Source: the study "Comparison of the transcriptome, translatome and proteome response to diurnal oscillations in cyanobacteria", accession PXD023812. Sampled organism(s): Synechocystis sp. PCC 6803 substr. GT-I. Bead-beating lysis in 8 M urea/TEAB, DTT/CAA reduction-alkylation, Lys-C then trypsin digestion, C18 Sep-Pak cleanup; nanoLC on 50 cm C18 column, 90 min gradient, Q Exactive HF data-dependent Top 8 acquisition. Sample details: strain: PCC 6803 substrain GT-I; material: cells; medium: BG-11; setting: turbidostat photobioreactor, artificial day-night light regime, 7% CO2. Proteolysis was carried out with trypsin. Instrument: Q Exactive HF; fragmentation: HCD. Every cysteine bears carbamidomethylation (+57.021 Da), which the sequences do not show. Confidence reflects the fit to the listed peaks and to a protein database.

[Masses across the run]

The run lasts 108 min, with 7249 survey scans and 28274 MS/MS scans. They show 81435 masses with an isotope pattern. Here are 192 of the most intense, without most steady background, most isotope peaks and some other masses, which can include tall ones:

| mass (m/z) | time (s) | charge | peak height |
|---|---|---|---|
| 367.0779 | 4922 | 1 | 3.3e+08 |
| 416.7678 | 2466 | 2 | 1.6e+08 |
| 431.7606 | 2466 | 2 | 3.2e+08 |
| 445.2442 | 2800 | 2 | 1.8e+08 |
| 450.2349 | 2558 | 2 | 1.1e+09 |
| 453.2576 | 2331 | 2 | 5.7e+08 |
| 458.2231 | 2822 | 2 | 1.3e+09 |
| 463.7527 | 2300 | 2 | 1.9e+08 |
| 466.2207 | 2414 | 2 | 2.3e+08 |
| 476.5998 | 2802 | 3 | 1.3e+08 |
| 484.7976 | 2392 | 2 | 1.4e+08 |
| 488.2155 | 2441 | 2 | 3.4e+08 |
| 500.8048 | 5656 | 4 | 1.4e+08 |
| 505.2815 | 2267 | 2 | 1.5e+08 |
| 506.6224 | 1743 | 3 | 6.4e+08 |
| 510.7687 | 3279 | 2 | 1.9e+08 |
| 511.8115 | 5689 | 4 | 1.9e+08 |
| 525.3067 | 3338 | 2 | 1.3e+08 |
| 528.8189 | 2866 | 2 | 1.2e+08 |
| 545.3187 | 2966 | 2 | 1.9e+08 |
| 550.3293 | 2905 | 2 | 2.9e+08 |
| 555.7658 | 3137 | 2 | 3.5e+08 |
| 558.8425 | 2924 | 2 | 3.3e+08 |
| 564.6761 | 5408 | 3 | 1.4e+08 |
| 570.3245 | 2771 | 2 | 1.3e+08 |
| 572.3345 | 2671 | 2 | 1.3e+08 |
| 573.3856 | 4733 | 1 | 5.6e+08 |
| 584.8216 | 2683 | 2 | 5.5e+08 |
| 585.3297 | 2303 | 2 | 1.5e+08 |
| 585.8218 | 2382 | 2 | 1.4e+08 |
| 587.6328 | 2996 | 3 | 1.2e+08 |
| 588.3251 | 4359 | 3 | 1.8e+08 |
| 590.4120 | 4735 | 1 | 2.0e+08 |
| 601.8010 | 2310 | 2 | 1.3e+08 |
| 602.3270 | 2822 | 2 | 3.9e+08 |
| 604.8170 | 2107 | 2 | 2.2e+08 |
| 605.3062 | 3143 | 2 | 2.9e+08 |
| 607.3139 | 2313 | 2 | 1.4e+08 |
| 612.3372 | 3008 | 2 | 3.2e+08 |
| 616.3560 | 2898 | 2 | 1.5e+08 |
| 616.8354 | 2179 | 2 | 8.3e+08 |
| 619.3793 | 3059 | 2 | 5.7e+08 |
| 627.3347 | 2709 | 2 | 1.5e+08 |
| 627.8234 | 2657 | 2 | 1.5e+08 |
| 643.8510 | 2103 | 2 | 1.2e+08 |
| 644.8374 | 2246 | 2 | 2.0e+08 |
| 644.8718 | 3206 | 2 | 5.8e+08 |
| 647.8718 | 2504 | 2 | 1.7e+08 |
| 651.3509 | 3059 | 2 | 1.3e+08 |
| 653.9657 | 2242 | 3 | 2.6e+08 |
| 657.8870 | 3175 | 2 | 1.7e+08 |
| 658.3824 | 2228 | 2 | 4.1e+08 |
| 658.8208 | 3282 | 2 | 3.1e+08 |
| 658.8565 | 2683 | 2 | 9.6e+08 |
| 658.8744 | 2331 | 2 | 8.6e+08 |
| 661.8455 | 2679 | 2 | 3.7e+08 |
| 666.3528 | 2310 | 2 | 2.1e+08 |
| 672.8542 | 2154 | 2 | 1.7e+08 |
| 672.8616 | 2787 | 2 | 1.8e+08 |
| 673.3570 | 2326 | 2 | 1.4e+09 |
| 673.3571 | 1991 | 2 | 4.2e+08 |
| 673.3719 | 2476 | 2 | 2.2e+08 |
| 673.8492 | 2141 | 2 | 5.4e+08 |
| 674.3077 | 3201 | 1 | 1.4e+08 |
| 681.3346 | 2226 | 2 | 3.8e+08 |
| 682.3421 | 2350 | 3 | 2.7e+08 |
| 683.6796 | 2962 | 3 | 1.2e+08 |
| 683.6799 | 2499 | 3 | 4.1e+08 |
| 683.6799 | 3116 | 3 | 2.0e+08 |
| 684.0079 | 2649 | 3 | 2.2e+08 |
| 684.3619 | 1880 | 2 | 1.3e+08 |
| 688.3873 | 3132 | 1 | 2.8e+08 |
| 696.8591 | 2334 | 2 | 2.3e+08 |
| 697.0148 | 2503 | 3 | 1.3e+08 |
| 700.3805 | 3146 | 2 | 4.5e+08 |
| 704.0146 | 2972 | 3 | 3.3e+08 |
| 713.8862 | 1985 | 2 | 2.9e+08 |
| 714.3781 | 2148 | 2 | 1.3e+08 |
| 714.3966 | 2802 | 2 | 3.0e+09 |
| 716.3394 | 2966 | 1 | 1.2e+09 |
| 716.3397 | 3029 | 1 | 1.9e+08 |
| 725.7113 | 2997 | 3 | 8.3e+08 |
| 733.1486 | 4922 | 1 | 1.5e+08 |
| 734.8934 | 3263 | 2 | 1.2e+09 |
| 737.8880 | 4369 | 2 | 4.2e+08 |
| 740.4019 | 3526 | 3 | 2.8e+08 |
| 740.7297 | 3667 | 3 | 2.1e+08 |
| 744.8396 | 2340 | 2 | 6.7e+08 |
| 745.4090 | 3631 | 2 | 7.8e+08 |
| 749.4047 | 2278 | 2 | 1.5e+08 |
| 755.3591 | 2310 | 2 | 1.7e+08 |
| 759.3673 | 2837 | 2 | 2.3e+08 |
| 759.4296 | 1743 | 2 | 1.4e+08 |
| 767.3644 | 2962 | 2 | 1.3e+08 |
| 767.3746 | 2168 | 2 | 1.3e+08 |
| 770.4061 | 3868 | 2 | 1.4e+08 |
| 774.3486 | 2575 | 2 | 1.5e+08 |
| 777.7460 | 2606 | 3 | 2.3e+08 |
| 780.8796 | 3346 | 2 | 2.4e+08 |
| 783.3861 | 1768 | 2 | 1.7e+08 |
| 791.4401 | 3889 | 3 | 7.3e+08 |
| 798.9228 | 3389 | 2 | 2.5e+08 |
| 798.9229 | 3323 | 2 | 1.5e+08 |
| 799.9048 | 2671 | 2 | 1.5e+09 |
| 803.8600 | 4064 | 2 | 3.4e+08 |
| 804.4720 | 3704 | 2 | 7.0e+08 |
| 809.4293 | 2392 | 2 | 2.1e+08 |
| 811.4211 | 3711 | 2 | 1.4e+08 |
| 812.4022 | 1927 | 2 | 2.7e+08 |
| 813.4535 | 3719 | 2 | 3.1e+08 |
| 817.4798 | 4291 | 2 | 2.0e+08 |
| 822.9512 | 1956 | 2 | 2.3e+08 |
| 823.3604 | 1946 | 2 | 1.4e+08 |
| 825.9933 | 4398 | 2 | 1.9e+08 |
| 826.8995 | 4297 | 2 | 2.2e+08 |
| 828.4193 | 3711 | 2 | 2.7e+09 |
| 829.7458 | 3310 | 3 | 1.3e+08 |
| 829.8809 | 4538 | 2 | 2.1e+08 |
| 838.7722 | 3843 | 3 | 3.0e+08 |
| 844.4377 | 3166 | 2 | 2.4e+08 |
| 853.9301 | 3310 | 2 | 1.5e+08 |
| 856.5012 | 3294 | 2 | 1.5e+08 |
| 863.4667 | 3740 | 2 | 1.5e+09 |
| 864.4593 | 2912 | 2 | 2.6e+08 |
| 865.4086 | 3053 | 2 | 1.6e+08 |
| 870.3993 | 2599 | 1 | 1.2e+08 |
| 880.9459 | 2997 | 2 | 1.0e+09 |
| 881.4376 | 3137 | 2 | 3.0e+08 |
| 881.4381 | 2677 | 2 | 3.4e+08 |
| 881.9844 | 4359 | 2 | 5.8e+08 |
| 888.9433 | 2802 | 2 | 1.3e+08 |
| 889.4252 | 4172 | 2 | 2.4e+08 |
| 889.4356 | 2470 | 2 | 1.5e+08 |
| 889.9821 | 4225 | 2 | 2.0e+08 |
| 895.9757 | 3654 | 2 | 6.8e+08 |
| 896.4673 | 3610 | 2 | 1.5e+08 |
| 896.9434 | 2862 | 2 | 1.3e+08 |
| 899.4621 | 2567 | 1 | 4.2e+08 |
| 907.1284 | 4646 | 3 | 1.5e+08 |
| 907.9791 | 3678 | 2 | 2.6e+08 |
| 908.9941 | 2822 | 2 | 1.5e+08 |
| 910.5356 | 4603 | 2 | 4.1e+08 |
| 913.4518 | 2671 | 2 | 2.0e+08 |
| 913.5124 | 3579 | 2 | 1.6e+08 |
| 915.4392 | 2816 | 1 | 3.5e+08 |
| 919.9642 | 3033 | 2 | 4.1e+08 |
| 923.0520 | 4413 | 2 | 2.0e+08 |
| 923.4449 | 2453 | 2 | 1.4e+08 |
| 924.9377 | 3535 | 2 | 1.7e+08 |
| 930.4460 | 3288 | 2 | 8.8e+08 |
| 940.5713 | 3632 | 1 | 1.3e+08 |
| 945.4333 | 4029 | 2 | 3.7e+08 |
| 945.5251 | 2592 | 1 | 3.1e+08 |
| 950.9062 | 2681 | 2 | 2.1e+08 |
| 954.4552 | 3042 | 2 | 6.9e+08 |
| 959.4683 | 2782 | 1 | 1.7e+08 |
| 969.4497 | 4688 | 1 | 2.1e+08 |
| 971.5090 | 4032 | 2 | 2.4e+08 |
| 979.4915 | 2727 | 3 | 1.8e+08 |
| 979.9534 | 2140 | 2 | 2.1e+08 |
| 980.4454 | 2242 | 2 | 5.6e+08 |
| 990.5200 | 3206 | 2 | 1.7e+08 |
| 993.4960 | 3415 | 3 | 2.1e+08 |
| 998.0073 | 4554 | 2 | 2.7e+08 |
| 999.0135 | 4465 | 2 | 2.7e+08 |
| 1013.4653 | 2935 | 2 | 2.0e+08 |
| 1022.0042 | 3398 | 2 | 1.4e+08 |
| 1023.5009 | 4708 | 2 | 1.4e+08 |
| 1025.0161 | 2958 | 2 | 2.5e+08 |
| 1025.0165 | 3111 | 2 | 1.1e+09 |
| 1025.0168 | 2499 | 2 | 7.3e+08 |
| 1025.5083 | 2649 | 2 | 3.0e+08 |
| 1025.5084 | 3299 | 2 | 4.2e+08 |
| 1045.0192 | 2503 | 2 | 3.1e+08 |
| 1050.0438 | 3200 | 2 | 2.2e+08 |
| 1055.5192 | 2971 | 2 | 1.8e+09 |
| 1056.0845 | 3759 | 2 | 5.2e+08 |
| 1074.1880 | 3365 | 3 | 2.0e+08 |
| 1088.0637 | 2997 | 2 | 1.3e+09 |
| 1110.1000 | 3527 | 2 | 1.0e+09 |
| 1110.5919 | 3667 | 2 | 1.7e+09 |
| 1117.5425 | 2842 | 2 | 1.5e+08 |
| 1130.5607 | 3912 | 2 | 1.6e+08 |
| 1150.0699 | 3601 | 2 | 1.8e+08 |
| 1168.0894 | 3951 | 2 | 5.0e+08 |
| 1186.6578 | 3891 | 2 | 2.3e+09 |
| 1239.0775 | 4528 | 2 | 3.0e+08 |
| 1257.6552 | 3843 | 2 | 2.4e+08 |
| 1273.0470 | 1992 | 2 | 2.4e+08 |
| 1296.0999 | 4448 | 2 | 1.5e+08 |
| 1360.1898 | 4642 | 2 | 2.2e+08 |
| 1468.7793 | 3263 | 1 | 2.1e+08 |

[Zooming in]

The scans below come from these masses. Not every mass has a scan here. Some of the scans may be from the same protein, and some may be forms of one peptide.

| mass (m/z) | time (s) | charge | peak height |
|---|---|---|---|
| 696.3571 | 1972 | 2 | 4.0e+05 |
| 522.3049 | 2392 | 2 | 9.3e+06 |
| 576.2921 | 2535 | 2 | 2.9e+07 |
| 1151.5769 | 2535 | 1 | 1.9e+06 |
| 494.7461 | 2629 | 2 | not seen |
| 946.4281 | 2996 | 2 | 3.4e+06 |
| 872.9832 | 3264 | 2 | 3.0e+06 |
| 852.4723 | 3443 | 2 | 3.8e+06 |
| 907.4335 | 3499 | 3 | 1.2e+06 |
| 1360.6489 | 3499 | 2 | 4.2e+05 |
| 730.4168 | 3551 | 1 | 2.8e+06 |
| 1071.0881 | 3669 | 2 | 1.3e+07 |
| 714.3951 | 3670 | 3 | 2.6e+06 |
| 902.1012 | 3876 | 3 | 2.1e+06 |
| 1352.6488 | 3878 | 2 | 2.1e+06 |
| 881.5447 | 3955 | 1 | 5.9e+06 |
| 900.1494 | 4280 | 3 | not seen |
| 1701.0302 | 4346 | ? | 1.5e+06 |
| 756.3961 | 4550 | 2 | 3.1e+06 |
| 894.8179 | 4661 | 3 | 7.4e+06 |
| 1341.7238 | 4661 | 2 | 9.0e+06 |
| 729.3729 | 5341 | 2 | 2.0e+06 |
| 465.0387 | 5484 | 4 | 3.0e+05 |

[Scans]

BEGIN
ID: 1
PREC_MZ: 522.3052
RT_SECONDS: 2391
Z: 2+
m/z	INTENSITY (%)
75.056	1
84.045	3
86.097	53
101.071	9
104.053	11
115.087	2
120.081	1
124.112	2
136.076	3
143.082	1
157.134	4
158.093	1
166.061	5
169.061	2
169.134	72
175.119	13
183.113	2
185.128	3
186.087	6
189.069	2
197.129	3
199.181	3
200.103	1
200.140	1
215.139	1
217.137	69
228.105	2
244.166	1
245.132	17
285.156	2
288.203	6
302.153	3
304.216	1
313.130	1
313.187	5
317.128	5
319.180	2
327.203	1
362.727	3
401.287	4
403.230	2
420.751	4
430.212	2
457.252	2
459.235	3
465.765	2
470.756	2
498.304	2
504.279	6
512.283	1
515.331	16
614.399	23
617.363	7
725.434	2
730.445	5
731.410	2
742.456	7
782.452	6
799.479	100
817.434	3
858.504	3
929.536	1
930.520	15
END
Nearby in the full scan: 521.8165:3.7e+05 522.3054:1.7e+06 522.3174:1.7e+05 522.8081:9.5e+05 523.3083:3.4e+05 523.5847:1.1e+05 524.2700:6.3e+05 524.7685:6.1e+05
Fragment ions: immonium Q-NH3 = 84.045 | immonium L/I = 86.097 | immonium Q = 101.071 | immonium M = 104.053 | y1-NH3 = 158.093 | y1 = 175.119 | internal-GQ = 186.087 | internal-MG = 189.069 | a2 = 217.137 | b2 = 245.132 | internal-GQV = 285.156 | y2 = 288.203 | b3 = 302.153 | internal-MGQ = 317.128 | internal-VNL = 327.203 | y3 = 401.287 | b4 = 430.212 | y8-NH3(2+) = 457.252 | y8(2+) = 465.765 | y4-NH3 = 498.304 | y4 = 515.331 | y5 = 614.399 | y6-NH3 = 725.434 | y6 = 742.456 | y7-NH3 = 782.452 | y7 = 799.479 | y8 = 930.520
Ranking:
  LMGQVNLIR (confidence 99%)
Protein: Aklaviketone reductase (sll1825, P73288)
Apparently also in the isolation window: LAQLLTVER/2 at m/z 521.82, with b2 = 185.128 | b3 = 313.187 | y3 = 403.230 | y4 = 504.279 | y5 = 617.363 | y6 = 730.445 | y7 = 858.504 | y8 = 929.536

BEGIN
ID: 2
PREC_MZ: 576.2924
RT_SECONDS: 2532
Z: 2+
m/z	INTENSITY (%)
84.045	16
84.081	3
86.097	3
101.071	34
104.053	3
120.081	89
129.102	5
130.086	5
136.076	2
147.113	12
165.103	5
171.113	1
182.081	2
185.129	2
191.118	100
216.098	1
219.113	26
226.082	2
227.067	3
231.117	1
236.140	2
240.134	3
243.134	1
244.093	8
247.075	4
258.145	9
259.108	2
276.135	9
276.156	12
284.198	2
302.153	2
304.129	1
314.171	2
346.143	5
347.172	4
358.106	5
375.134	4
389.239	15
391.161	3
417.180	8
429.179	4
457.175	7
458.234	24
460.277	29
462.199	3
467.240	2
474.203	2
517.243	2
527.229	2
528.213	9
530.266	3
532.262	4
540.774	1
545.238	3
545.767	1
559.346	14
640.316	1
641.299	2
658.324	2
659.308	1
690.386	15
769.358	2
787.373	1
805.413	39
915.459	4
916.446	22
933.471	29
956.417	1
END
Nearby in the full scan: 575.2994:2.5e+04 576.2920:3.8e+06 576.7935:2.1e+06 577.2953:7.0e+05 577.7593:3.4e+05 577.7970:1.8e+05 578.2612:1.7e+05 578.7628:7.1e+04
Fragment ions: immonium E-H2O = 84.045 | immonium K-NH3 = 84.081 | immonium L/I = 86.097 | immonium Q = 101.071 | immonium M = 104.053 | immonium F = 120.081 | y1-H2O = 129.102 | y1-NH3 = 130.086 | y1 = 147.113 | internal-VA = 171.113 | internal-AL = 185.129 | a2 = 191.118 | internal-QD-CO = 216.098 | b2 = 219.113 | internal-MV = 231.117 | internal-LE = 243.134 | internal-QD = 244.093 | internal-DM = 247.075 | y2-H2O = 258.145 | internal-FQ = 276.135 | y2 = 276.156 | internal-VAL = 284.198 | internal-MVA = 302.153 | internal-ALE = 314.171 | internal-DMV = 346.143 | b3 = 347.172 | internal-QDM = 375.134 | y3 = 389.239 | internal-FQD = 391.161 | internal-DMVA = 417.180 | y8-H2O(2+) = 458.234 | y4 = 460.277 | b4 = 462.199 | y8(2+) = 467.240 | internal-QDMV = 474.203 | y9-NH3(2+) = 532.262 | y9(2+) = 540.774 | y5 = 559.346 | y6 = 690.386 | y7 = 805.413 | y8-H2O = 915.459 | y8-NH3 = 916.446 | y8 = 933.471
Ranking:
  AFQDMVALEK (confidence 99%)
Protein: Glucose-6-phosphate isomerase (pgi, P52983)

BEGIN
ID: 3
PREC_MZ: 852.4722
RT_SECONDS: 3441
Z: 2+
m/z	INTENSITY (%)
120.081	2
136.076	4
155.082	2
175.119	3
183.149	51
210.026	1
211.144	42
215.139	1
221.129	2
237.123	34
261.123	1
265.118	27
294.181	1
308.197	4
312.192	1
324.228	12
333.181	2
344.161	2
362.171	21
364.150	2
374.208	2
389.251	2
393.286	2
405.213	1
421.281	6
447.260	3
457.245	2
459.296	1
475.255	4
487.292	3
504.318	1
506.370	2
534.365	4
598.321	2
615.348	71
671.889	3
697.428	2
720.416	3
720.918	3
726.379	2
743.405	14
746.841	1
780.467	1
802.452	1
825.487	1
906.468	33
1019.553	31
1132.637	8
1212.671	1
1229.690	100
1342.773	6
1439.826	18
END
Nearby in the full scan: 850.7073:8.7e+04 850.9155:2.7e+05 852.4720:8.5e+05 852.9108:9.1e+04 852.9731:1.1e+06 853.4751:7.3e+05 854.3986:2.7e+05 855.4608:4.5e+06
Fragment ions: immonium Y = 136.076 | y1 = 175.119 | internal-PL-CO = 183.149 | internal-PL = 211.144 | internal-TL = 215.139 | a2 = 237.123 | internal-YP = 261.123 | b2 = 265.118 | internal-PLP = 308.197 | internal-LPI = 324.228 | b3-H2O = 344.161 | b3 = 362.171 | internal-YPL = 374.208 | y3 = 389.251 | internal-LYQ = 405.213 | internal-PLPI = 421.281 | a4 = 447.260 | b4-H2O = 457.245 | b4 = 475.255 | internal-PILY = 487.292 | internal-PLPIL = 534.365 | y5-NH3 = 598.321 | y5 = 615.348 | y11(2+) = 671.889 | internal-PLPILY = 697.428 | y12(2+) = 720.416 | y12(2+) 13C = 720.918 | y6-NH3 = 726.379 | y6 = 743.405 | b7-H2O = 780.467 | y7 = 906.468 | y8 = 1019.553 | y9 = 1132.637 | y10-NH3 = 1212.671 | y10 = 1229.690 | y11 = 1342.773 | y12 = 1439.826
Ranking:
  TYPLPILYQPETLR (confidence 99%)
Protein: Slr1076 protein (slr1076, P72911)

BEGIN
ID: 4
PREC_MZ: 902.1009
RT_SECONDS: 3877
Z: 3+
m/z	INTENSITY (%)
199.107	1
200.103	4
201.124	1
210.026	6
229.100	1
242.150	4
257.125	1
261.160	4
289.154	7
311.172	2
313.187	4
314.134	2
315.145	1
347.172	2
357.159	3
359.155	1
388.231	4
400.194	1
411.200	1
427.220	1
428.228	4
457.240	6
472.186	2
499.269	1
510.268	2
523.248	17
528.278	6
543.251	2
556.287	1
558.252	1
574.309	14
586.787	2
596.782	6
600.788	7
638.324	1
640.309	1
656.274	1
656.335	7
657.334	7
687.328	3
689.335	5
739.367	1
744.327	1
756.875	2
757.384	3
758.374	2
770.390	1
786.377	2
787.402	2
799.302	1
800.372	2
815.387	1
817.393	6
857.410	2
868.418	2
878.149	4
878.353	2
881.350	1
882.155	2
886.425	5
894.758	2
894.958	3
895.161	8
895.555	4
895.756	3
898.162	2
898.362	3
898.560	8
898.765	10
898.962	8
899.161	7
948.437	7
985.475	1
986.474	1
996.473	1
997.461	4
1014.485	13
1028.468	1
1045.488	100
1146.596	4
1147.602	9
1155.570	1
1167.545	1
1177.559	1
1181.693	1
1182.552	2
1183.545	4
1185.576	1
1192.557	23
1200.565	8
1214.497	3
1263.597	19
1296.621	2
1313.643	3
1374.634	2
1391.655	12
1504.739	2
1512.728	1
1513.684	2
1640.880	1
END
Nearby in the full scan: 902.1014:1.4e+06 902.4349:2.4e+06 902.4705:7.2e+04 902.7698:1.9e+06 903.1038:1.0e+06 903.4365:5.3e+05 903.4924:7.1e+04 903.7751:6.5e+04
Fragment ions: internal-QA = 200.103 | b2 = 201.124 | internal-PM = 229.100 | internal-LQ = 242.150 | internal-QQ = 257.125 | b3-H2O = 311.172 | internal-LQA = 313.187 | internal-QW = 315.145 | internal-QAF = 347.172 | internal-PMQ = 357.159 | internal-QTE = 359.155 | y4 = 388.231 | y7-H2O(2+) = 400.194 | internal-QWL = 428.228 | b4 = 457.240 | internal-PMQD = 472.186 | internal-WLQA = 499.269 | b5-H2O = 510.268 | y9(2+) = 523.248 | b5 = 528.278 | internal-QWLQ = 556.287 | y5 = 574.309 | y10(2+) = 596.782 | b6-H2O = 638.324 | b6 = 656.335 | y12-H2O(2+) = 687.328 | y6 = 689.335 | b7-H2O = 739.367 | b7 = 757.384 | y7-NH3 = 800.372 | y7 = 817.393 | b8-H2O = 868.418 | b8 = 886.425 | y8 = 948.437 | b9-H2O = 996.473 | b9-NH3 = 997.461 | b9 = 1014.485 | y9-NH3 = 1028.468 | y9 = 1045.488 | b10-H2O = 1182.552 | b10-NH3 = 1183.545 | y10 = 1192.557 | b10 = 1200.565 | y11 = 1263.597 | b11-NH3 = 1296.621 | b11 = 1313.643 | y12-NH3 = 1374.634 | y12 = 1391.655 | y13 = 1504.739
Ranking:
  LSQQAQTEQWLQAFPMQDWVGGR (confidence 99%)
Protein: Glucose-6-phosphate isomerase (pgi, P52983)

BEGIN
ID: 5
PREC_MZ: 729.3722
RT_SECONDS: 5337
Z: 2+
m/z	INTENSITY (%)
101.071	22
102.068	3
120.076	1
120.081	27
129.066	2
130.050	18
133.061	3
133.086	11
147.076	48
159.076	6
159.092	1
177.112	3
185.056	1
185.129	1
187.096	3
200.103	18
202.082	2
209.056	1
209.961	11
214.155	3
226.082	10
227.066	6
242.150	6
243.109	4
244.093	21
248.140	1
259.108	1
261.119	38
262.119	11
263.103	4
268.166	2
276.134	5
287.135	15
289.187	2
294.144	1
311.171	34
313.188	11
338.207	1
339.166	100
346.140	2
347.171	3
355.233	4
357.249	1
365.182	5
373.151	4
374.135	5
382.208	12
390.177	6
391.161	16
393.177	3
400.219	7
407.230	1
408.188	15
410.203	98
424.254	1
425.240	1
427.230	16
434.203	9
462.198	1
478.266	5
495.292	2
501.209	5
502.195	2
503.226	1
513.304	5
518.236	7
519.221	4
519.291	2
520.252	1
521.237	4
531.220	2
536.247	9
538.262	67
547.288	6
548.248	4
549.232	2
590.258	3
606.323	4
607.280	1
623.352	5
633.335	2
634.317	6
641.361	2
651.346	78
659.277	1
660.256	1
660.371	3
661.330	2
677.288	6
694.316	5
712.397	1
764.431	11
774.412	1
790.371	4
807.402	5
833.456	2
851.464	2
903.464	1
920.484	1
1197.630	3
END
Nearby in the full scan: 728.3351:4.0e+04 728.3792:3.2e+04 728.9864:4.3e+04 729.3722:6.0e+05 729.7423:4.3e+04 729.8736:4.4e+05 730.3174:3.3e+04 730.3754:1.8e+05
Fragment ions: immonium Q = 101.071 | immonium F = 120.081 | y1-H2O = 129.066 | y1-NH3 = 130.050 | y1 = 147.076 | internal-SA = 159.076 | internal-LA = 185.129 | internal-AQ = 200.103 | b2-NH3 = 209.056 | internal-QL-CO = 214.155 | b2 = 226.082 | internal-QL = 242.150 | y2-H2O = 243.109 | y2-NH3 = 244.093 | internal-QF-CO = 248.140 | y2 = 261.119 | internal-FN = 262.119 | internal-QF = 276.134 | internal-SAQ = 287.135 | a3 = 311.171 | internal-LAQ = 313.188 | b3 = 339.166 | internal-AQF = 347.171 | internal-QLL = 355.233 | a4 = 382.208 | y3-H2O = 390.177 | y3-NH3 = 391.161 | b4-NH3 = 393.177 | internal-LSAQ = 400.219 | y3 = 408.188 | b4 = 410.203 | internal-NLAQ = 427.230 | internal-SAQF = 434.203 | y4-H2O = 518.236 | y4-NH3 = 519.221 | b5-H2O = 520.252 | b5-NH3 = 521.237 | y4 = 536.247 | b5 = 538.262 | y5-NH3 = 590.258 | y5 = 607.280 | a6 = 623.352 | b6-H2O = 633.335 | b6-NH3 = 634.317 | b6 = 651.346 | y6-NH3 = 677.288 | y6 = 694.316 | b7 = 764.431 | y7-NH3 = 790.371 | y7 = 807.402 | b8-H2O = 833.456 | b8 = 851.464 | y8-NH3 = 903.464 | y8 = 920.484 | b11 = 1197.630
Ranking:
  [-17.0265]-QNLAQLLSAQFNQ (confidence 99%)
Protein: Slr1076 protein (slr1076, P72911)

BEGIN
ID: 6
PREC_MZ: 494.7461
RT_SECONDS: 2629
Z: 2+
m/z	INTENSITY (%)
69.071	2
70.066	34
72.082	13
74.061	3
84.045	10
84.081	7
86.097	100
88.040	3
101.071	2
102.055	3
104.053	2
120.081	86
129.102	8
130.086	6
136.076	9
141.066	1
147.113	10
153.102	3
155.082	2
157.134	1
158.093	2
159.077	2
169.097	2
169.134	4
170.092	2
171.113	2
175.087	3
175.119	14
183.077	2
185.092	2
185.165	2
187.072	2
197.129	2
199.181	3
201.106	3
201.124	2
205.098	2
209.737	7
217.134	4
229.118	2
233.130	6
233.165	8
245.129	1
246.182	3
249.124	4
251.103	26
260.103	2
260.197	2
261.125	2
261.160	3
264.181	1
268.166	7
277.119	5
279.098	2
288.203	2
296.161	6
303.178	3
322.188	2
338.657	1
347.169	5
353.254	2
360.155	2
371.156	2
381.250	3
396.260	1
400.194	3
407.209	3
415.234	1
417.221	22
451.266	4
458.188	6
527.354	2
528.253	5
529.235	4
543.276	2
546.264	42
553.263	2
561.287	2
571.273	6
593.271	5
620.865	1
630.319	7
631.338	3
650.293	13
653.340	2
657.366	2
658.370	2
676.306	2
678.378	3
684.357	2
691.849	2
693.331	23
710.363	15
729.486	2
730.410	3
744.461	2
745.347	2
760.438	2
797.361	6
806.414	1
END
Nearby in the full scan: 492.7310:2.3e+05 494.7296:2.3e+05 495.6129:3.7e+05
Fragment ions: a1 = 84.045 | immonium L/I = 86.097 | immonium Q = 101.071 | immonium E = 102.055 | immonium F = 120.081 | a2 = 155.082 | y1-NH3 = 158.093 | y1 = 175.119 | b2 = 183.077 | internal-LF-CO = 233.165 | internal-FE-CO = 249.124 | internal-LF = 261.160 | a3 = 268.166 | internal-FE = 277.119 | b3 = 296.161 | y2 = 303.178 | y5-NH3(2+) = 338.657 | y5(2+) = 347.169 | y3-NH3 = 400.194 | y3 = 417.221 | y4-H2O = 528.253 | y4-NH3 = 529.235 | y4 = 546.264 | y5-NH3 = 676.306 | y5 = 693.331 | y6 = 806.414
Ranking:
  [-17.0265]-QALFENQR (confidence 99%)
Protein: Glucose-6-phosphate isomerase (pgi, P52983)
Apparently also in the isolation window: SPSGEIIFGGETMR/3 at m/z 494.24, with b2 = 185.092 | y3 = 407.209 | b5 = 458.188 | b6 = 571.273 | y5 = 593.271 | y6 = 650.293 | b7 = 684.357 | y7 = 797.361

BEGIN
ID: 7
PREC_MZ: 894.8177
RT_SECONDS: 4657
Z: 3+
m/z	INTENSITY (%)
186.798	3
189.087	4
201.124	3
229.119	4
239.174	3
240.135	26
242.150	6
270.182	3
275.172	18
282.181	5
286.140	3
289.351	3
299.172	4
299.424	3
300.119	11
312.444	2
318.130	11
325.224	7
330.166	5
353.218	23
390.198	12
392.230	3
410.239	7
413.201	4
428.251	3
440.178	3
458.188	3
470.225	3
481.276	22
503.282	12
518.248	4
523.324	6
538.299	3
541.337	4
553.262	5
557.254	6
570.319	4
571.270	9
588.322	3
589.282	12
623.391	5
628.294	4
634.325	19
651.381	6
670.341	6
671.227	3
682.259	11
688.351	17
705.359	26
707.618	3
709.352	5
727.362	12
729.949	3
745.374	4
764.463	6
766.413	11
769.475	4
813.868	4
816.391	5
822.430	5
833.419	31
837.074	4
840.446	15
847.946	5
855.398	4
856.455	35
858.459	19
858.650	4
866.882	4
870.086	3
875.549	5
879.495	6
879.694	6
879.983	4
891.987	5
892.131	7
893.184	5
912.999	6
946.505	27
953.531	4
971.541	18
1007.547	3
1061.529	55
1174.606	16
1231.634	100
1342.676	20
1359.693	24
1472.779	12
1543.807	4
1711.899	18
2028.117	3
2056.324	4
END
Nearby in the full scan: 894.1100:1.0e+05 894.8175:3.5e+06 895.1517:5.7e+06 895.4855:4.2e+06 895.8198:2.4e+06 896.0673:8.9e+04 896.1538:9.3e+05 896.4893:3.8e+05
Fragment ions: b2 = 189.087 | y2-NH3 = 201.124 | internal-ID = 229.119 | internal-PAA = 240.135 | internal-LQ = 242.150 | internal-VGL = 270.182 | y3 = 275.172 | internal-LPA = 282.181 | internal-GID = 286.140 | internal-LQG = 299.172 | b3-H2O = 300.119 | b3 = 318.130 | internal-SEL = 330.166 | internal-LPAA = 353.218 | y4 = 390.198 | b4-H2O = 413.201 | internal-PAALQ = 481.276 | y5 = 503.282 | b5 = 518.248 | internal-PAALQG = 538.299 | b6-H2O = 571.270 | b6 = 589.282 | y6 = 634.325 | b7-H2O = 670.341 | b7 = 688.351 | y7 = 705.359 | b8-H2O = 727.362 | b8 = 745.374 | y8-NH3 = 816.391 | y8 = 833.419 | b9-H2O = 840.446 | y17-NH3(2+) = 847.946 | y17(2+) = 856.455 | b9 = 858.459 | y18(2+) = 912.999 | y9 = 946.505 | b10-H2O = 953.531 | b10 = 971.541 | y10 = 1061.529 | y11 = 1174.606 | y12 = 1231.634 | y13-NH3 = 1342.676 | y13 = 1359.693 | y14 = 1472.779 | y15 = 1543.807 | y17 = 1711.899
Ranking:
  TSELSAVGLLPAALQGIDIQAMLDGAK (confidence 99%)
Protein: Glucose-6-phosphate isomerase (pgi, P52983)

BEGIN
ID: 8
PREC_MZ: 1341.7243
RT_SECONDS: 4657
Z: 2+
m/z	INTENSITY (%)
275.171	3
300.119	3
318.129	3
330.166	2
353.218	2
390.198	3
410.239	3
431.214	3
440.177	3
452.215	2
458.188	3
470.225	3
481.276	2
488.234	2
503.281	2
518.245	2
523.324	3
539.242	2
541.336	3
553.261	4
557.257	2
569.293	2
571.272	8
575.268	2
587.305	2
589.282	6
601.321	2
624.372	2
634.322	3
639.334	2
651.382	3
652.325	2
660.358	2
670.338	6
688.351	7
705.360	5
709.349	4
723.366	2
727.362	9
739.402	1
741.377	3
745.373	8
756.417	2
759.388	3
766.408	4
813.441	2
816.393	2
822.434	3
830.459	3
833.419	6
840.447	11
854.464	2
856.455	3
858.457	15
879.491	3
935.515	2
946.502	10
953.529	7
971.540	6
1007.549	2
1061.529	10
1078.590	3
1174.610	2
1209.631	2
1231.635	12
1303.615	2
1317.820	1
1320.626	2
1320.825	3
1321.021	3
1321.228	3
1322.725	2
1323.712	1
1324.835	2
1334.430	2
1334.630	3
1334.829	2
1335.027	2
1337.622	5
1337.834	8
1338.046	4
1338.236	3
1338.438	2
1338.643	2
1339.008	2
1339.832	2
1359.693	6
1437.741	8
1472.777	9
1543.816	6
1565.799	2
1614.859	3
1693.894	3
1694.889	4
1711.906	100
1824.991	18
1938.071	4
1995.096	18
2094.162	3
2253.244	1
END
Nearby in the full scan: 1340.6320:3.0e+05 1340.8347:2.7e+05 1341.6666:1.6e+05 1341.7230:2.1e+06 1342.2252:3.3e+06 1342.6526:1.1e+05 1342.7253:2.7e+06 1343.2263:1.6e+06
Same neutral mass as scan 7, at another charge and at about the same time. Recurring here: scan 7's y10, y11, y12, y13, y14, y15, y17 and y17(2+).
Fragment ions: y3 = 275.171 | b3-H2O = 300.119 | b3 = 318.129 | internal-SEL = 330.166 | internal-LPAA = 353.218 | y4 = 390.198 | b4 = 431.214 | internal-PAALQ = 481.276 | y5 = 503.281 | b5 = 518.245 | b6-H2O = 571.272 | b6 = 589.282 | y6 = 634.322 | a7 = 660.358 | b7-H2O = 670.338 | b7 = 688.351 | y7 = 705.360 | b8-H2O = 727.362 | b8 = 745.373 | y8-NH3 = 816.393 | a9 = 830.459 | y8 = 833.419 | b9-H2O = 840.447 | y17(2+) = 856.455 | b9 = 858.457 | y9 = 946.502 | b10-H2O = 953.529 | b10 = 971.540 | y10 = 1061.529 | y11 = 1174.610 | y12 = 1231.635 | y13 = 1359.693 | y14 = 1472.777 | y15 = 1543.816 | y16 = 1614.859 | y17-H2O = 1693.894 | y17-NH3 = 1694.889 | y17 = 1711.906 | y18 = 1824.991 | y19 = 1938.071 | y20 = 1995.096 | y21 = 2094.162
Ranking:
  TSELSAVGLLPAALQGIDIQAMLDGAK (confidence 99%)
Protein: Glucose-6-phosphate isomerase (pgi, P52983)

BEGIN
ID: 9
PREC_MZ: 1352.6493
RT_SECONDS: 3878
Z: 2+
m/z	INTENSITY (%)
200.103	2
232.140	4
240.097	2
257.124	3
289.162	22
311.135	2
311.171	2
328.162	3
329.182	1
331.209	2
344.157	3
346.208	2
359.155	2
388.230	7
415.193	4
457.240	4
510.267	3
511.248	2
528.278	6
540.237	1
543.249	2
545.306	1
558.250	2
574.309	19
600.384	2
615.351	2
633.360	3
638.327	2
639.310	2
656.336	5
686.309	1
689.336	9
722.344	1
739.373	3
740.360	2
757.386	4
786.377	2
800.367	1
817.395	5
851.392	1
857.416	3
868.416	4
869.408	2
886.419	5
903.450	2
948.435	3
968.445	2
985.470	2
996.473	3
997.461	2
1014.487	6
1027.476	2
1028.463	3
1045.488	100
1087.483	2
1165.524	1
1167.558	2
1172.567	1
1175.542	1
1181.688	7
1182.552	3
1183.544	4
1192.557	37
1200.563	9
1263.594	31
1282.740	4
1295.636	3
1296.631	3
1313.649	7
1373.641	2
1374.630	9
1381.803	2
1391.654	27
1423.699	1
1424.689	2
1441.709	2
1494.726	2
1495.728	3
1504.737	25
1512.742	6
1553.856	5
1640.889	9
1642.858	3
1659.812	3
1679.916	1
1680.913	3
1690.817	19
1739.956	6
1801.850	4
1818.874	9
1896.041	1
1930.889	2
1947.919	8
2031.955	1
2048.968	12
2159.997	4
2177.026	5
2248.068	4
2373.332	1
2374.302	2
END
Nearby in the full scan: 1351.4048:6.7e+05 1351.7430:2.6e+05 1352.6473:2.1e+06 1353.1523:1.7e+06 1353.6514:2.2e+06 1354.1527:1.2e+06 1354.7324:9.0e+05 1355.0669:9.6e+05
The same neutral mass as scan 4, in a different charge state and at about the same time. The peaks in common include that scan's y6, y7, y8, y9, y10, y11, y12 and y13.
Fragment ions: internal-QA = 200.103 | y2 = 232.140 | internal-QQ = 257.124 | y3 = 289.162 | b3-H2O = 311.171 | internal-QQA = 328.162 | b3 = 329.182 | internal-SQQ = 344.157 | internal-QTE = 359.155 | y4 = 388.230 | internal-SQQA = 415.193 | b4 = 457.240 | b5-H2O = 510.267 | b5-NH3 = 511.248 | b5 = 528.278 | y5 = 574.309 | b6-H2O = 638.327 | b6-NH3 = 639.310 | b6 = 656.336 | y6 = 689.336 | b7-H2O = 739.373 | b7-NH3 = 740.360 | b7 = 757.386 | y7-NH3 = 800.367 | y7 = 817.395 | b8-H2O = 868.416 | b8-NH3 = 869.408 | b8 = 886.419 | y8 = 948.435 | b9-H2O = 996.473 | b9-NH3 = 997.461 | b9 = 1014.487 | y9-H2O = 1027.476 | y9-NH3 = 1028.463 | y9 = 1045.488 | a10 = 1172.567 | b10-H2O = 1182.552 | b10-NH3 = 1183.544 | y10 = 1192.557 | b10 = 1200.563 | y11 = 1263.594 | b11-H2O = 1295.636 | b11-NH3 = 1296.631 | b11 = 1313.649 | y12-H2O = 1373.641 | y12-NH3 = 1374.630 | y12 = 1391.654 | b12-H2O = 1423.699 | b12-NH3 = 1424.689 | b12 = 1441.709 | b13-H2O = 1494.726 | b13-NH3 = 1495.728 | y13 = 1504.737 | b13 = 1512.742 | b14 = 1659.812 | y14 = 1690.817 | y15-NH3 = 1801.850 | y15 = 1818.874 | y16-NH3 = 1930.889 | y16 = 1947.919 | y17-NH3 = 2031.955 | y17 = 2048.968 | y18-NH3 = 2159.997 | y18 = 2177.026 | y19 = 2248.068
Ranking:
  LSQQAQTEQWLQAFPMQDWVGGR (confidence 99%)
Protein: Glucose-6-phosphate isomerase (pgi, P52983)

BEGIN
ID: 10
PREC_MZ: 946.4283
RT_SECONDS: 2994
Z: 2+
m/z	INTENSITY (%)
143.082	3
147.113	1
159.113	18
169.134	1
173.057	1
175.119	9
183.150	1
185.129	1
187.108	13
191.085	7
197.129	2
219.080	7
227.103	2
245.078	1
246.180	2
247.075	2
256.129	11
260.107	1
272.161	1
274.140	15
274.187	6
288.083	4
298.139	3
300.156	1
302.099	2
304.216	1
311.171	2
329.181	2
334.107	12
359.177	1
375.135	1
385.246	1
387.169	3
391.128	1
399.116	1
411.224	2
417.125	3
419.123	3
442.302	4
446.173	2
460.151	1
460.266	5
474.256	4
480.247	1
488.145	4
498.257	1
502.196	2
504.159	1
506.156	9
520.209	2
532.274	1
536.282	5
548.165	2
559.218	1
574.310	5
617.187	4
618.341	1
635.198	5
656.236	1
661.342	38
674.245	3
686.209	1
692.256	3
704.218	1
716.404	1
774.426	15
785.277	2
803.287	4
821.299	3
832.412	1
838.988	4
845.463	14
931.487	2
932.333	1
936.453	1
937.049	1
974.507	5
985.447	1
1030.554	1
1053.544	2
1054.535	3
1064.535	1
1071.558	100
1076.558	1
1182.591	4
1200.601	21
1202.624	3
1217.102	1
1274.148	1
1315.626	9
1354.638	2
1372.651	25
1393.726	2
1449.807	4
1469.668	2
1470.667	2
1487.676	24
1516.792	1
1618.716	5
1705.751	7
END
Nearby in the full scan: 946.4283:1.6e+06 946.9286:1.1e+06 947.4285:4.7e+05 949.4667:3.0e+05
Fragment ions: a2 = 159.113 | internal-DG = 173.057 | y1 = 175.119 | internal-AI = 185.129 | b2 = 187.108 | internal-SM-CO = 191.085 | internal-SM = 219.080 | internal-EP = 227.103 | internal-DE = 245.078 | internal-MD = 247.075 | b3-H2O = 256.129 | internal-AIS = 272.161 | b3 = 274.140 | y2 = 274.187 | internal-DGD = 288.083 | internal-PEA = 298.139 | internal-GDE = 302.099 | internal-SMD = 334.107 | b4-H2O = 387.169 | internal-SMDG = 391.128 | internal-PEAI = 411.224 | internal-DGDE = 417.125 | internal-MDGD = 419.123 | y3 = 460.266 | internal-PEAIS = 498.257 | b5-H2O = 502.196 | b5 = 520.209 | y9(2+) = 536.282 | b6-H2O = 559.218 | y4 = 574.310 | y5 = 661.342 | b7-H2O = 674.245 | b7 = 692.256 | y6 = 774.426 | b8-H2O = 803.287 | b8 = 821.299 | y7 = 845.463 | y8 = 974.507 | y9-H2O = 1053.544 | y9-NH3 = 1054.535 | y9 = 1071.558 | y10-H2O = 1182.591 | y10 = 1200.601 | y11 = 1315.626 | y12-H2O = 1354.638 | y12 = 1372.651 | y13-H2O = 1469.668 | y13-H2O 13C = 1470.667 | y13 = 1487.676 | y14 = 1618.716 | y15 = 1705.751
Ranking:
  SVSMDGDEPEAISNWVR (confidence 99%)
Protein: Slr2004 protein (slr2004, P73837)

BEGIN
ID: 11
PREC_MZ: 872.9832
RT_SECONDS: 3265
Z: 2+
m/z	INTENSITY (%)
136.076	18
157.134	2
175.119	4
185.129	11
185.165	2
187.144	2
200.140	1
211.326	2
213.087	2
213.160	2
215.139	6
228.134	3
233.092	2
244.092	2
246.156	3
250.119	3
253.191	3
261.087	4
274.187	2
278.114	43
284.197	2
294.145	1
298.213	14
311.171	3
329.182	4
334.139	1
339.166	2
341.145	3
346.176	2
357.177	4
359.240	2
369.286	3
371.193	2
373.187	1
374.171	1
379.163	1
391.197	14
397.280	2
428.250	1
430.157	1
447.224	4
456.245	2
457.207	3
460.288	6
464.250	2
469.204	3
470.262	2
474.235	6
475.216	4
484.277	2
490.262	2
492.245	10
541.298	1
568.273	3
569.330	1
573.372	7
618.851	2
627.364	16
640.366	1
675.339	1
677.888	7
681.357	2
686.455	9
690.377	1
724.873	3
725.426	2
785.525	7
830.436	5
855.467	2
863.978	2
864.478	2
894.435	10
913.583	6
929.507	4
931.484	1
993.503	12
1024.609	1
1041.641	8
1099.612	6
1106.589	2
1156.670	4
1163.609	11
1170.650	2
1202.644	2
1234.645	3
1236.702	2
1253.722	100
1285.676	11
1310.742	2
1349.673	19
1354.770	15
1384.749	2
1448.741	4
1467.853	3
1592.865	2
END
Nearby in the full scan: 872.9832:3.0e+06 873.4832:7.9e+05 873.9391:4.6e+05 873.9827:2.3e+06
Fragment ions: immonium Y = 136.076 | internal-IA-CO = 157.134 | y1 = 175.119 | internal-IA = 185.129 | internal-VI-CO = 185.165 | internal-LT-CO = 187.144 | internal-NL-CO = 200.140 | internal-PD = 213.087 | internal-VI = 213.160 | internal-LT = 215.139 | internal-NL = 228.134 | internal-DQ = 244.092 | y2 = 246.156 | a2 = 250.119 | b2-NH3 = 261.087 | b2 = 278.114 | internal-NLT-H2O = 311.171 | internal-NLT = 329.182 | internal-PDQ = 341.145 | y3 = 359.240 | b3-H2O = 373.187 | b3-NH3 = 374.171 | b3 = 391.197 | y4 = 460.288 | a4 = 464.250 | internal-PDQQ = 469.204 | b4-H2O = 474.235 | b4-NH3 = 475.216 | b4 = 492.245 | internal-PDQQV = 568.273 | y5 = 573.372 | y11-NH3(2+) = 618.851 | y11(2+) = 627.364 | y12(2+) = 677.888 | internal-PDQQVI = 681.357 | y6 = 686.455 | y13-H2O(2+) = 725.426 | y7 = 785.525 | p-H2O(2+) = 863.978 | p-NH3(2+) = 864.478 | y8 = 913.583 | y9-NH3 = 1024.609 | y9 = 1041.641 | y10 = 1156.670 | y11-NH3 = 1236.702 | y11 = 1253.722 | b11 = 1285.676 | y12 = 1354.770 | y13 = 1467.853
Ranking:
  YNLTPDQQVILTIAR (confidence 99%)
Protein: Slr1076 protein (slr1076, P72911)

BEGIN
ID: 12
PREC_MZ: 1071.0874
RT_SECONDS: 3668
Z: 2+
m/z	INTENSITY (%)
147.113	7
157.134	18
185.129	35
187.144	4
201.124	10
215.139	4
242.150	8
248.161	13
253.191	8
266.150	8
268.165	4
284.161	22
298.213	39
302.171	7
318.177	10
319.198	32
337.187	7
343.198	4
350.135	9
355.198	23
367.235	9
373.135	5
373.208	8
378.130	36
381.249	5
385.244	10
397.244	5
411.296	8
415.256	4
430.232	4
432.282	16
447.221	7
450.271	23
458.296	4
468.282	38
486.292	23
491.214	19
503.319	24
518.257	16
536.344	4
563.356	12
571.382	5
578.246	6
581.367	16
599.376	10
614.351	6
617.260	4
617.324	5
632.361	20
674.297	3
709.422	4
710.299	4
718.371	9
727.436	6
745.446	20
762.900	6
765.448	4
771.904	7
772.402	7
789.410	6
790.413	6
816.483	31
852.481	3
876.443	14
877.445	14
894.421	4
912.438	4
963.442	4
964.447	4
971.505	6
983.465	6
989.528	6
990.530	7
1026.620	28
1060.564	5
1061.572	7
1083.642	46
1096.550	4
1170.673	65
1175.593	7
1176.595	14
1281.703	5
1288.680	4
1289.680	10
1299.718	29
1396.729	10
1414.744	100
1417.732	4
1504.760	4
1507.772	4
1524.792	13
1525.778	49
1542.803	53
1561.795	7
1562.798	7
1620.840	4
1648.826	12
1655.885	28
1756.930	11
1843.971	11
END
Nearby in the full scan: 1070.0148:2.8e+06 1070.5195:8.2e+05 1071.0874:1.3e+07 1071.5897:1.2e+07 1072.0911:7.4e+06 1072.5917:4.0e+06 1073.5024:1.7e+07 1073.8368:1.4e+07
Fragment ions: y1 = 147.113 | a2 = 157.134 | b2 = 185.129 | internal-TL-CO = 187.144 | internal-LS = 201.124 | internal-TL = 215.139 | internal-LQ = 242.150 | y2 = 248.161 | internal-GPI = 268.165 | b3 = 298.213 | y3-NH3 = 302.171 | y3 = 319.198 | internal-TLQ = 343.198 | internal-SGPI = 355.198 | b4-H2O = 367.235 | internal-QN[+0.9840]E = 373.135 | b4 = 385.244 | y4-NH3 = 415.256 | internal-STLQ = 430.232 | y4 = 432.282 | a5 = 458.296 | b5-H2O = 468.282 | b5 = 486.292 | y5 = 503.319 | a6 = 571.382 | b6-H2O = 581.367 | b6 = 599.376 | y6-H2O = 614.351 | y6 = 632.361 | b7-H2O = 709.422 | b7 = 727.436 | y7 = 745.446 | y15-H2O(2+) = 762.900 | y15(2+) = 771.904 | y15(2+) 13C = 772.402 | y8 = 816.483 | b9 = 971.505 | y10 = 1026.620 | y11 = 1083.642 | y12 = 1170.673 | y13-H2O = 1281.703 | y13 = 1299.718 | b14 = 1396.729 | y14 = 1414.744 | y15-H2O = 1524.792 | y15-NH3 = 1525.778 | y15 = 1542.803 | b16-H2O = 1620.840 | y16 = 1655.885 | y17 = 1756.930 | y18 = 1843.971
Ranking:
  AILSTLQN[+0.9840]ESGPIALEALATK (confidence 99%)
Protein: Glucose-6-phosphate isomerase (pgi, P52983)

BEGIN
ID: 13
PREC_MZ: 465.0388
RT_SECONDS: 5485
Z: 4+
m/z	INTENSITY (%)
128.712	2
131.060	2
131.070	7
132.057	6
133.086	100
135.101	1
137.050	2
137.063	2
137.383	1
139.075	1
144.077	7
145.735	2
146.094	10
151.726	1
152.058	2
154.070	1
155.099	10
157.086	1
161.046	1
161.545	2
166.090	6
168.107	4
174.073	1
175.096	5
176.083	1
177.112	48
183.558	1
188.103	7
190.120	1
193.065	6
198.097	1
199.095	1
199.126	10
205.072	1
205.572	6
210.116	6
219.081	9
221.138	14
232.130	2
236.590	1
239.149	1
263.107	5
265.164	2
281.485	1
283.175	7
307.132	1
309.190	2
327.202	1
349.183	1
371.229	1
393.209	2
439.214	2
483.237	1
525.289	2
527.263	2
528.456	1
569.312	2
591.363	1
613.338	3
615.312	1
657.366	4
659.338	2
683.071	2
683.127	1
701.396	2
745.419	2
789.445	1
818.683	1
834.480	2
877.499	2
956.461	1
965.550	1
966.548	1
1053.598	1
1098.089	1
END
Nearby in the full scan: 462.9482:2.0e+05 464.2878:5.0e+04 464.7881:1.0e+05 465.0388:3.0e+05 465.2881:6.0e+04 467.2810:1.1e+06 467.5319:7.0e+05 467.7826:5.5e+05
Fragment ions: no assignments
Ranking: not identified

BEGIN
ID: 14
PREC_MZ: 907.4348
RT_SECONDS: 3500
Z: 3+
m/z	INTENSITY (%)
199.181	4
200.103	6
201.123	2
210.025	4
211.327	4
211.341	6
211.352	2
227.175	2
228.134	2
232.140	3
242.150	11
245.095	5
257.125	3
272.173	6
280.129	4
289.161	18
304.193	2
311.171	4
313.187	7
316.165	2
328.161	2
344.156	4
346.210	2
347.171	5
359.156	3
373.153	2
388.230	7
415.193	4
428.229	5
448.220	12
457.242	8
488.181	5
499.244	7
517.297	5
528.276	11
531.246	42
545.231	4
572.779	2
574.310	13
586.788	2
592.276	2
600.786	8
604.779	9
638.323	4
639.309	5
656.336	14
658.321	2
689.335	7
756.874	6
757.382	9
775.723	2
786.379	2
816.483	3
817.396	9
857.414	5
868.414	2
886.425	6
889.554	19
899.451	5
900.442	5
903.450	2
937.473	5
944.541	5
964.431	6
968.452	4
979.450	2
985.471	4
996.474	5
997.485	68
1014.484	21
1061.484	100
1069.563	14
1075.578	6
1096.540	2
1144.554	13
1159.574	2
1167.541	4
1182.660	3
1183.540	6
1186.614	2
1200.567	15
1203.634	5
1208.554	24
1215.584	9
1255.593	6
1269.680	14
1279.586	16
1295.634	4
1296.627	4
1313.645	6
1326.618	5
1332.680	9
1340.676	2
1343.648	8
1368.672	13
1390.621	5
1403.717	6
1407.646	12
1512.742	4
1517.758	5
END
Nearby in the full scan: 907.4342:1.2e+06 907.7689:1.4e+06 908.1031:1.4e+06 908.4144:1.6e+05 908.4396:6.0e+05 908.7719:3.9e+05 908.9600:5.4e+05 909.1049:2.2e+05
Compared with scan 9, this peptide measures about 16.00 Da heavier. Recurring here: scan 9's b11, b13, y2, y3, y4, y5, y6 and y7. Shifted by that mass: scan 9's y8 to 964.431, y9 to 1061.484, y10 to 1208.554, y11 to 1279.586, y12 to 1407.646.
Fragment ions: internal-QA = 200.103 | b2 = 201.123 | y2 = 232.140 | internal-LQ = 242.150 | internal-PM[+15.9949] = 245.095 | internal-QQ = 257.125 | y3 = 289.161 | b3-H2O = 311.171 | internal-LQA = 313.187 | internal-AFP = 316.165 | internal-QQA = 328.161 | internal-SQQ = 344.156 | internal-QAF = 347.171 | internal-QTE = 359.156 | internal-PM[+15.9949]Q = 373.153 | y4 = 388.230 | internal-SQQA = 415.193 | internal-QWL = 428.229 | b4 = 457.242 | internal-PM[+15.9949]QD = 488.181 | y9-CH4SO(2+) = 499.244 | b5 = 528.276 | y9(2+) = 531.246 | internal-TEQW = 545.231 | y10-CH4SO(2+) = 572.779 | y5 = 574.310 | y10(2+) = 604.779 | b6-H2O = 638.323 | b6-NH3 = 639.309 | b6 = 656.336 | y6 = 689.335 | b7 = 757.382 | y7 = 817.396 | b8-H2O = 868.414 | b8 = 886.425 | y8 = 964.431 | b9-H2O = 996.474 | y9-CH4SO = 997.485 | b9 = 1014.484 | y9 = 1061.484 | y10-CH4SO = 1144.554 | b10-NH3 = 1183.540 | b10 = 1200.567 | y10 = 1208.554 | y11-CH4SO = 1215.584 | y11 = 1279.586 | b11-H2O = 1295.634 | b11-NH3 = 1296.627 | b11 = 1313.645 | y12-CH4SO = 1343.648 | y12-NH3 = 1390.621 | y12 = 1407.646 | b13 = 1512.742
Ranking:
  LSQQAQTEQWLQAFPM[+15.9949]QDWVGGR (confidence 99%)
Protein: Glucose-6-phosphate isomerase (pgi, P52983)

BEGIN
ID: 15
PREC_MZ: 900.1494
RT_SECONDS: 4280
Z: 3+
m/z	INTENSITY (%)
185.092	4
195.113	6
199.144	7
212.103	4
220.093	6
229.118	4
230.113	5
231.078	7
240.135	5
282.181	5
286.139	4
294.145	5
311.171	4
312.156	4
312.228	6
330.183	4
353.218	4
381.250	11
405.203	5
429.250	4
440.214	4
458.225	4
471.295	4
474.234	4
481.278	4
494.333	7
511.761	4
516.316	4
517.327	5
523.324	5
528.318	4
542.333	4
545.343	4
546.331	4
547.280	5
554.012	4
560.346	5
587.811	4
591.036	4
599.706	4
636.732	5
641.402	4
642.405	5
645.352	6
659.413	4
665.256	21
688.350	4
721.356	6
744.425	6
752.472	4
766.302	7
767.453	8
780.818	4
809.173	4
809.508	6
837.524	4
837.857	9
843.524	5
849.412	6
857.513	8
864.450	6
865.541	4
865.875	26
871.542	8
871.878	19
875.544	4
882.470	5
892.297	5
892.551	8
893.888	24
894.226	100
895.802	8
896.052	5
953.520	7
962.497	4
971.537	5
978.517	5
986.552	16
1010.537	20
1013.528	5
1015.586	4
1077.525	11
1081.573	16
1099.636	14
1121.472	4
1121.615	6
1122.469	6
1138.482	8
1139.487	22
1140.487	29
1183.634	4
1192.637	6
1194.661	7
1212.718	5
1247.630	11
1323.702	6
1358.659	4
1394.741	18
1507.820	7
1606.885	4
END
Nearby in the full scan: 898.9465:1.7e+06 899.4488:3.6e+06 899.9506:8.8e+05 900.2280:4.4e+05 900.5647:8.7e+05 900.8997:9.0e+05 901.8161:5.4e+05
Compared with scan 8, the neutral mass is about 15.99 Da heavier. Shared peaks include scan 8's b7 and b10. Shifted by that mass: that scan's y7 to 721.356, y8 to 849.412, y9 to 962.497, y10 to 1077.525, y12 to 1247.630.
Fragment ions: b7 = 688.350 | y7 = 721.356 | y8 = 849.412 | y17(2+) = 864.450 | y9 = 962.497 | b10 = 971.537 | y10-CH4SO = 1013.528 | y10 = 1077.525 | b12-H2O = 1121.615 | y12-CH4SO = 1183.634 | y12 = 1247.630 | y13-NH3 = 1358.659
Ranking:
  TSELSAVGLLPAALQGIDIQAM[+15.9949]LDGAK (confidence 90%)
Protein: Glucose-6-phosphate isomerase (pgi, P52983)

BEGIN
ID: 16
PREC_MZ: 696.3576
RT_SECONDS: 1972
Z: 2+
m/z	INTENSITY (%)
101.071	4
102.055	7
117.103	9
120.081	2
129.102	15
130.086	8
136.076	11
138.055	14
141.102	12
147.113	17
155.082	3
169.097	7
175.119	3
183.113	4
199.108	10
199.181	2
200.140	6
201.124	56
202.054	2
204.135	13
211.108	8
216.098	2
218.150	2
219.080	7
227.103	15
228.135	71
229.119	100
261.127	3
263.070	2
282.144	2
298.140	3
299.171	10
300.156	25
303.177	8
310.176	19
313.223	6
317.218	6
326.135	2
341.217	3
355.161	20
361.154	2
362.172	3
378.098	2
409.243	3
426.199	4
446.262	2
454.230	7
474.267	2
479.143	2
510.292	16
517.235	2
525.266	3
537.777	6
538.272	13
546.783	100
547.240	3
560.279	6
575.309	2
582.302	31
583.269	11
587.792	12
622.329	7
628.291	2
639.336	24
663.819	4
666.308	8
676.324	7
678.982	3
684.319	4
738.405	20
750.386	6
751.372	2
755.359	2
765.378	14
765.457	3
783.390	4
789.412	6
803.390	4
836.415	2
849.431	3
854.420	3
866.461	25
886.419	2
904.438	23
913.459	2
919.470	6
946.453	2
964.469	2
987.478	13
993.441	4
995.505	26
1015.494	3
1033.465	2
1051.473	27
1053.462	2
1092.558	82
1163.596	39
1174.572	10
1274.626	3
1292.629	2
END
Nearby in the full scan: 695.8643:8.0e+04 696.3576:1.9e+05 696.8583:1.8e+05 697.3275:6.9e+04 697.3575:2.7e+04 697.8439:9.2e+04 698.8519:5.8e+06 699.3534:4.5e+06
Fragment ions: immonium Q = 101.071 | immonium E = 102.055 | y1-H2O = 129.102 | y1-NH3 = 130.086 | immonium Y = 136.076 | internal-AP-CO = 141.102 | y1 = 147.113 | internal-AP = 169.097 | internal-PE-CO = 199.108 | internal-QV-CO = 200.140 | a2 = 201.124 | b2-H2O = 211.108 | internal-PE = 227.103 | internal-QV = 228.135 | b2 = 229.119 | b3-H2O = 282.144 | internal-Q[+0.9840]AP = 298.140 | b3 = 300.156 | y2 = 310.176 | internal-PEQ = 355.161 | y3 = 409.243 | internal-APEQ = 426.199 | internal-PEQV = 454.230 | y4 = 510.292 | y9-H2O(2+) = 537.777 | y9-NH3(2+) = 538.272 | y9(2+) = 546.783 | y10(2+) = 582.302 | internal-PEQVE = 583.269 | y5 = 639.336 | internal-PEQVET = 684.319 | y6 = 738.405 | y7-NH3 = 849.431 | y7 = 866.461 | y8 = 995.505 | y9 = 1092.558 | y10 = 1163.596 | y11-H2O = 1274.626 | y11 = 1292.629
Ranking:
  VQ[+0.9840]APEQVETVYK (confidence 75%)
  VQAPEQVETVYK isolated at M+1 (confidence 20%)
Deamidation and a 13C precursor both add about 1 Da.
Protein: Glucose-6-phosphate isomerase (pgi, P52983)

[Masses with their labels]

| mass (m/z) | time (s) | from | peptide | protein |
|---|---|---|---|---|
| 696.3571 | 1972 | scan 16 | VQ[+0.9840]APEQVETVYK (uncertain) | pgi |
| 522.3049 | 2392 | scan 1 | LMGQVNLIR | Aklaviketone reductase (P73288) |
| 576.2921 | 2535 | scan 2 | AFQDMVALEK | pgi |
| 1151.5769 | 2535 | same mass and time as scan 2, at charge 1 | AFQDMVALEK | pgi |
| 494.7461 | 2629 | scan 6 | [-17.0265]-QALFENQR | pgi |
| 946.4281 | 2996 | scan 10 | SVSMDGDEPEAISNWVR | Slr2004 protein (P73837) |
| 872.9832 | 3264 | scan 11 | YNLTPDQQVILTIAR | Slr1076 protein (P72911) |
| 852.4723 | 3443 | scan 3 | TYPLPILYQPETLR | Slr1076 protein (P72911) |
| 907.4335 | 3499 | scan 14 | LSQQAQTEQWLQAFPM[+15.9949]QDWVGGR | pgi |
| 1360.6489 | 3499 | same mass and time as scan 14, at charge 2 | LSQQAQTEQWLQAFPM[+15.9949]QDWVGGR | pgi |
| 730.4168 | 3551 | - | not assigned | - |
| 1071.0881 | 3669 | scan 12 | AILSTLQN[+0.9840]ESGPIALEALATK | pgi |
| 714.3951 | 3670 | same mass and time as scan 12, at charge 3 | AILSTLQN[+0.9840]ESGPIALEALATK | pgi |
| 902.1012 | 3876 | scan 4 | LSQQAQTEQWLQAFPMQDWVGGR | pgi |
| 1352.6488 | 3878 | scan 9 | LSQQAQTEQWLQAFPMQDWVGGR | pgi |
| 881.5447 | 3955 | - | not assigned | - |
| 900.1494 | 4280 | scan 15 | TSELSAVGLLPAALQGIDIQAM[+15.9949]LDGAK | pgi |
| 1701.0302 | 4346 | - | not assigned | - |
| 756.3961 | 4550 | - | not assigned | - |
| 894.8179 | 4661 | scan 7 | TSELSAVGLLPAALQGIDIQAMLDGAK | pgi |
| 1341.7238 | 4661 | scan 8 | TSELSAVGLLPAALQGIDIQAMLDGAK | pgi |
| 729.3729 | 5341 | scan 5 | [-17.0265]-QNLAQLLSAQFNQ | Slr1076 protein (P72911) |
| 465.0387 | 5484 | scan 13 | not assigned | - |

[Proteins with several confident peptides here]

- Scans 2, 4, 6, 7, 8, 9, 12, 14, 15 and 16: 6 peptides of Glucose-6-phosphate isomerase (pgi, P52983). These scans cover residues 46-55, 218-267, 403-410 and 469-501 of its 531 residues.
- Scans 3, 5 and 11: 3 peptides of Slr1076 protein (slr1076, P72911). These scans cover residues 190-204, 342-355 and 369-381 of its 381 residues.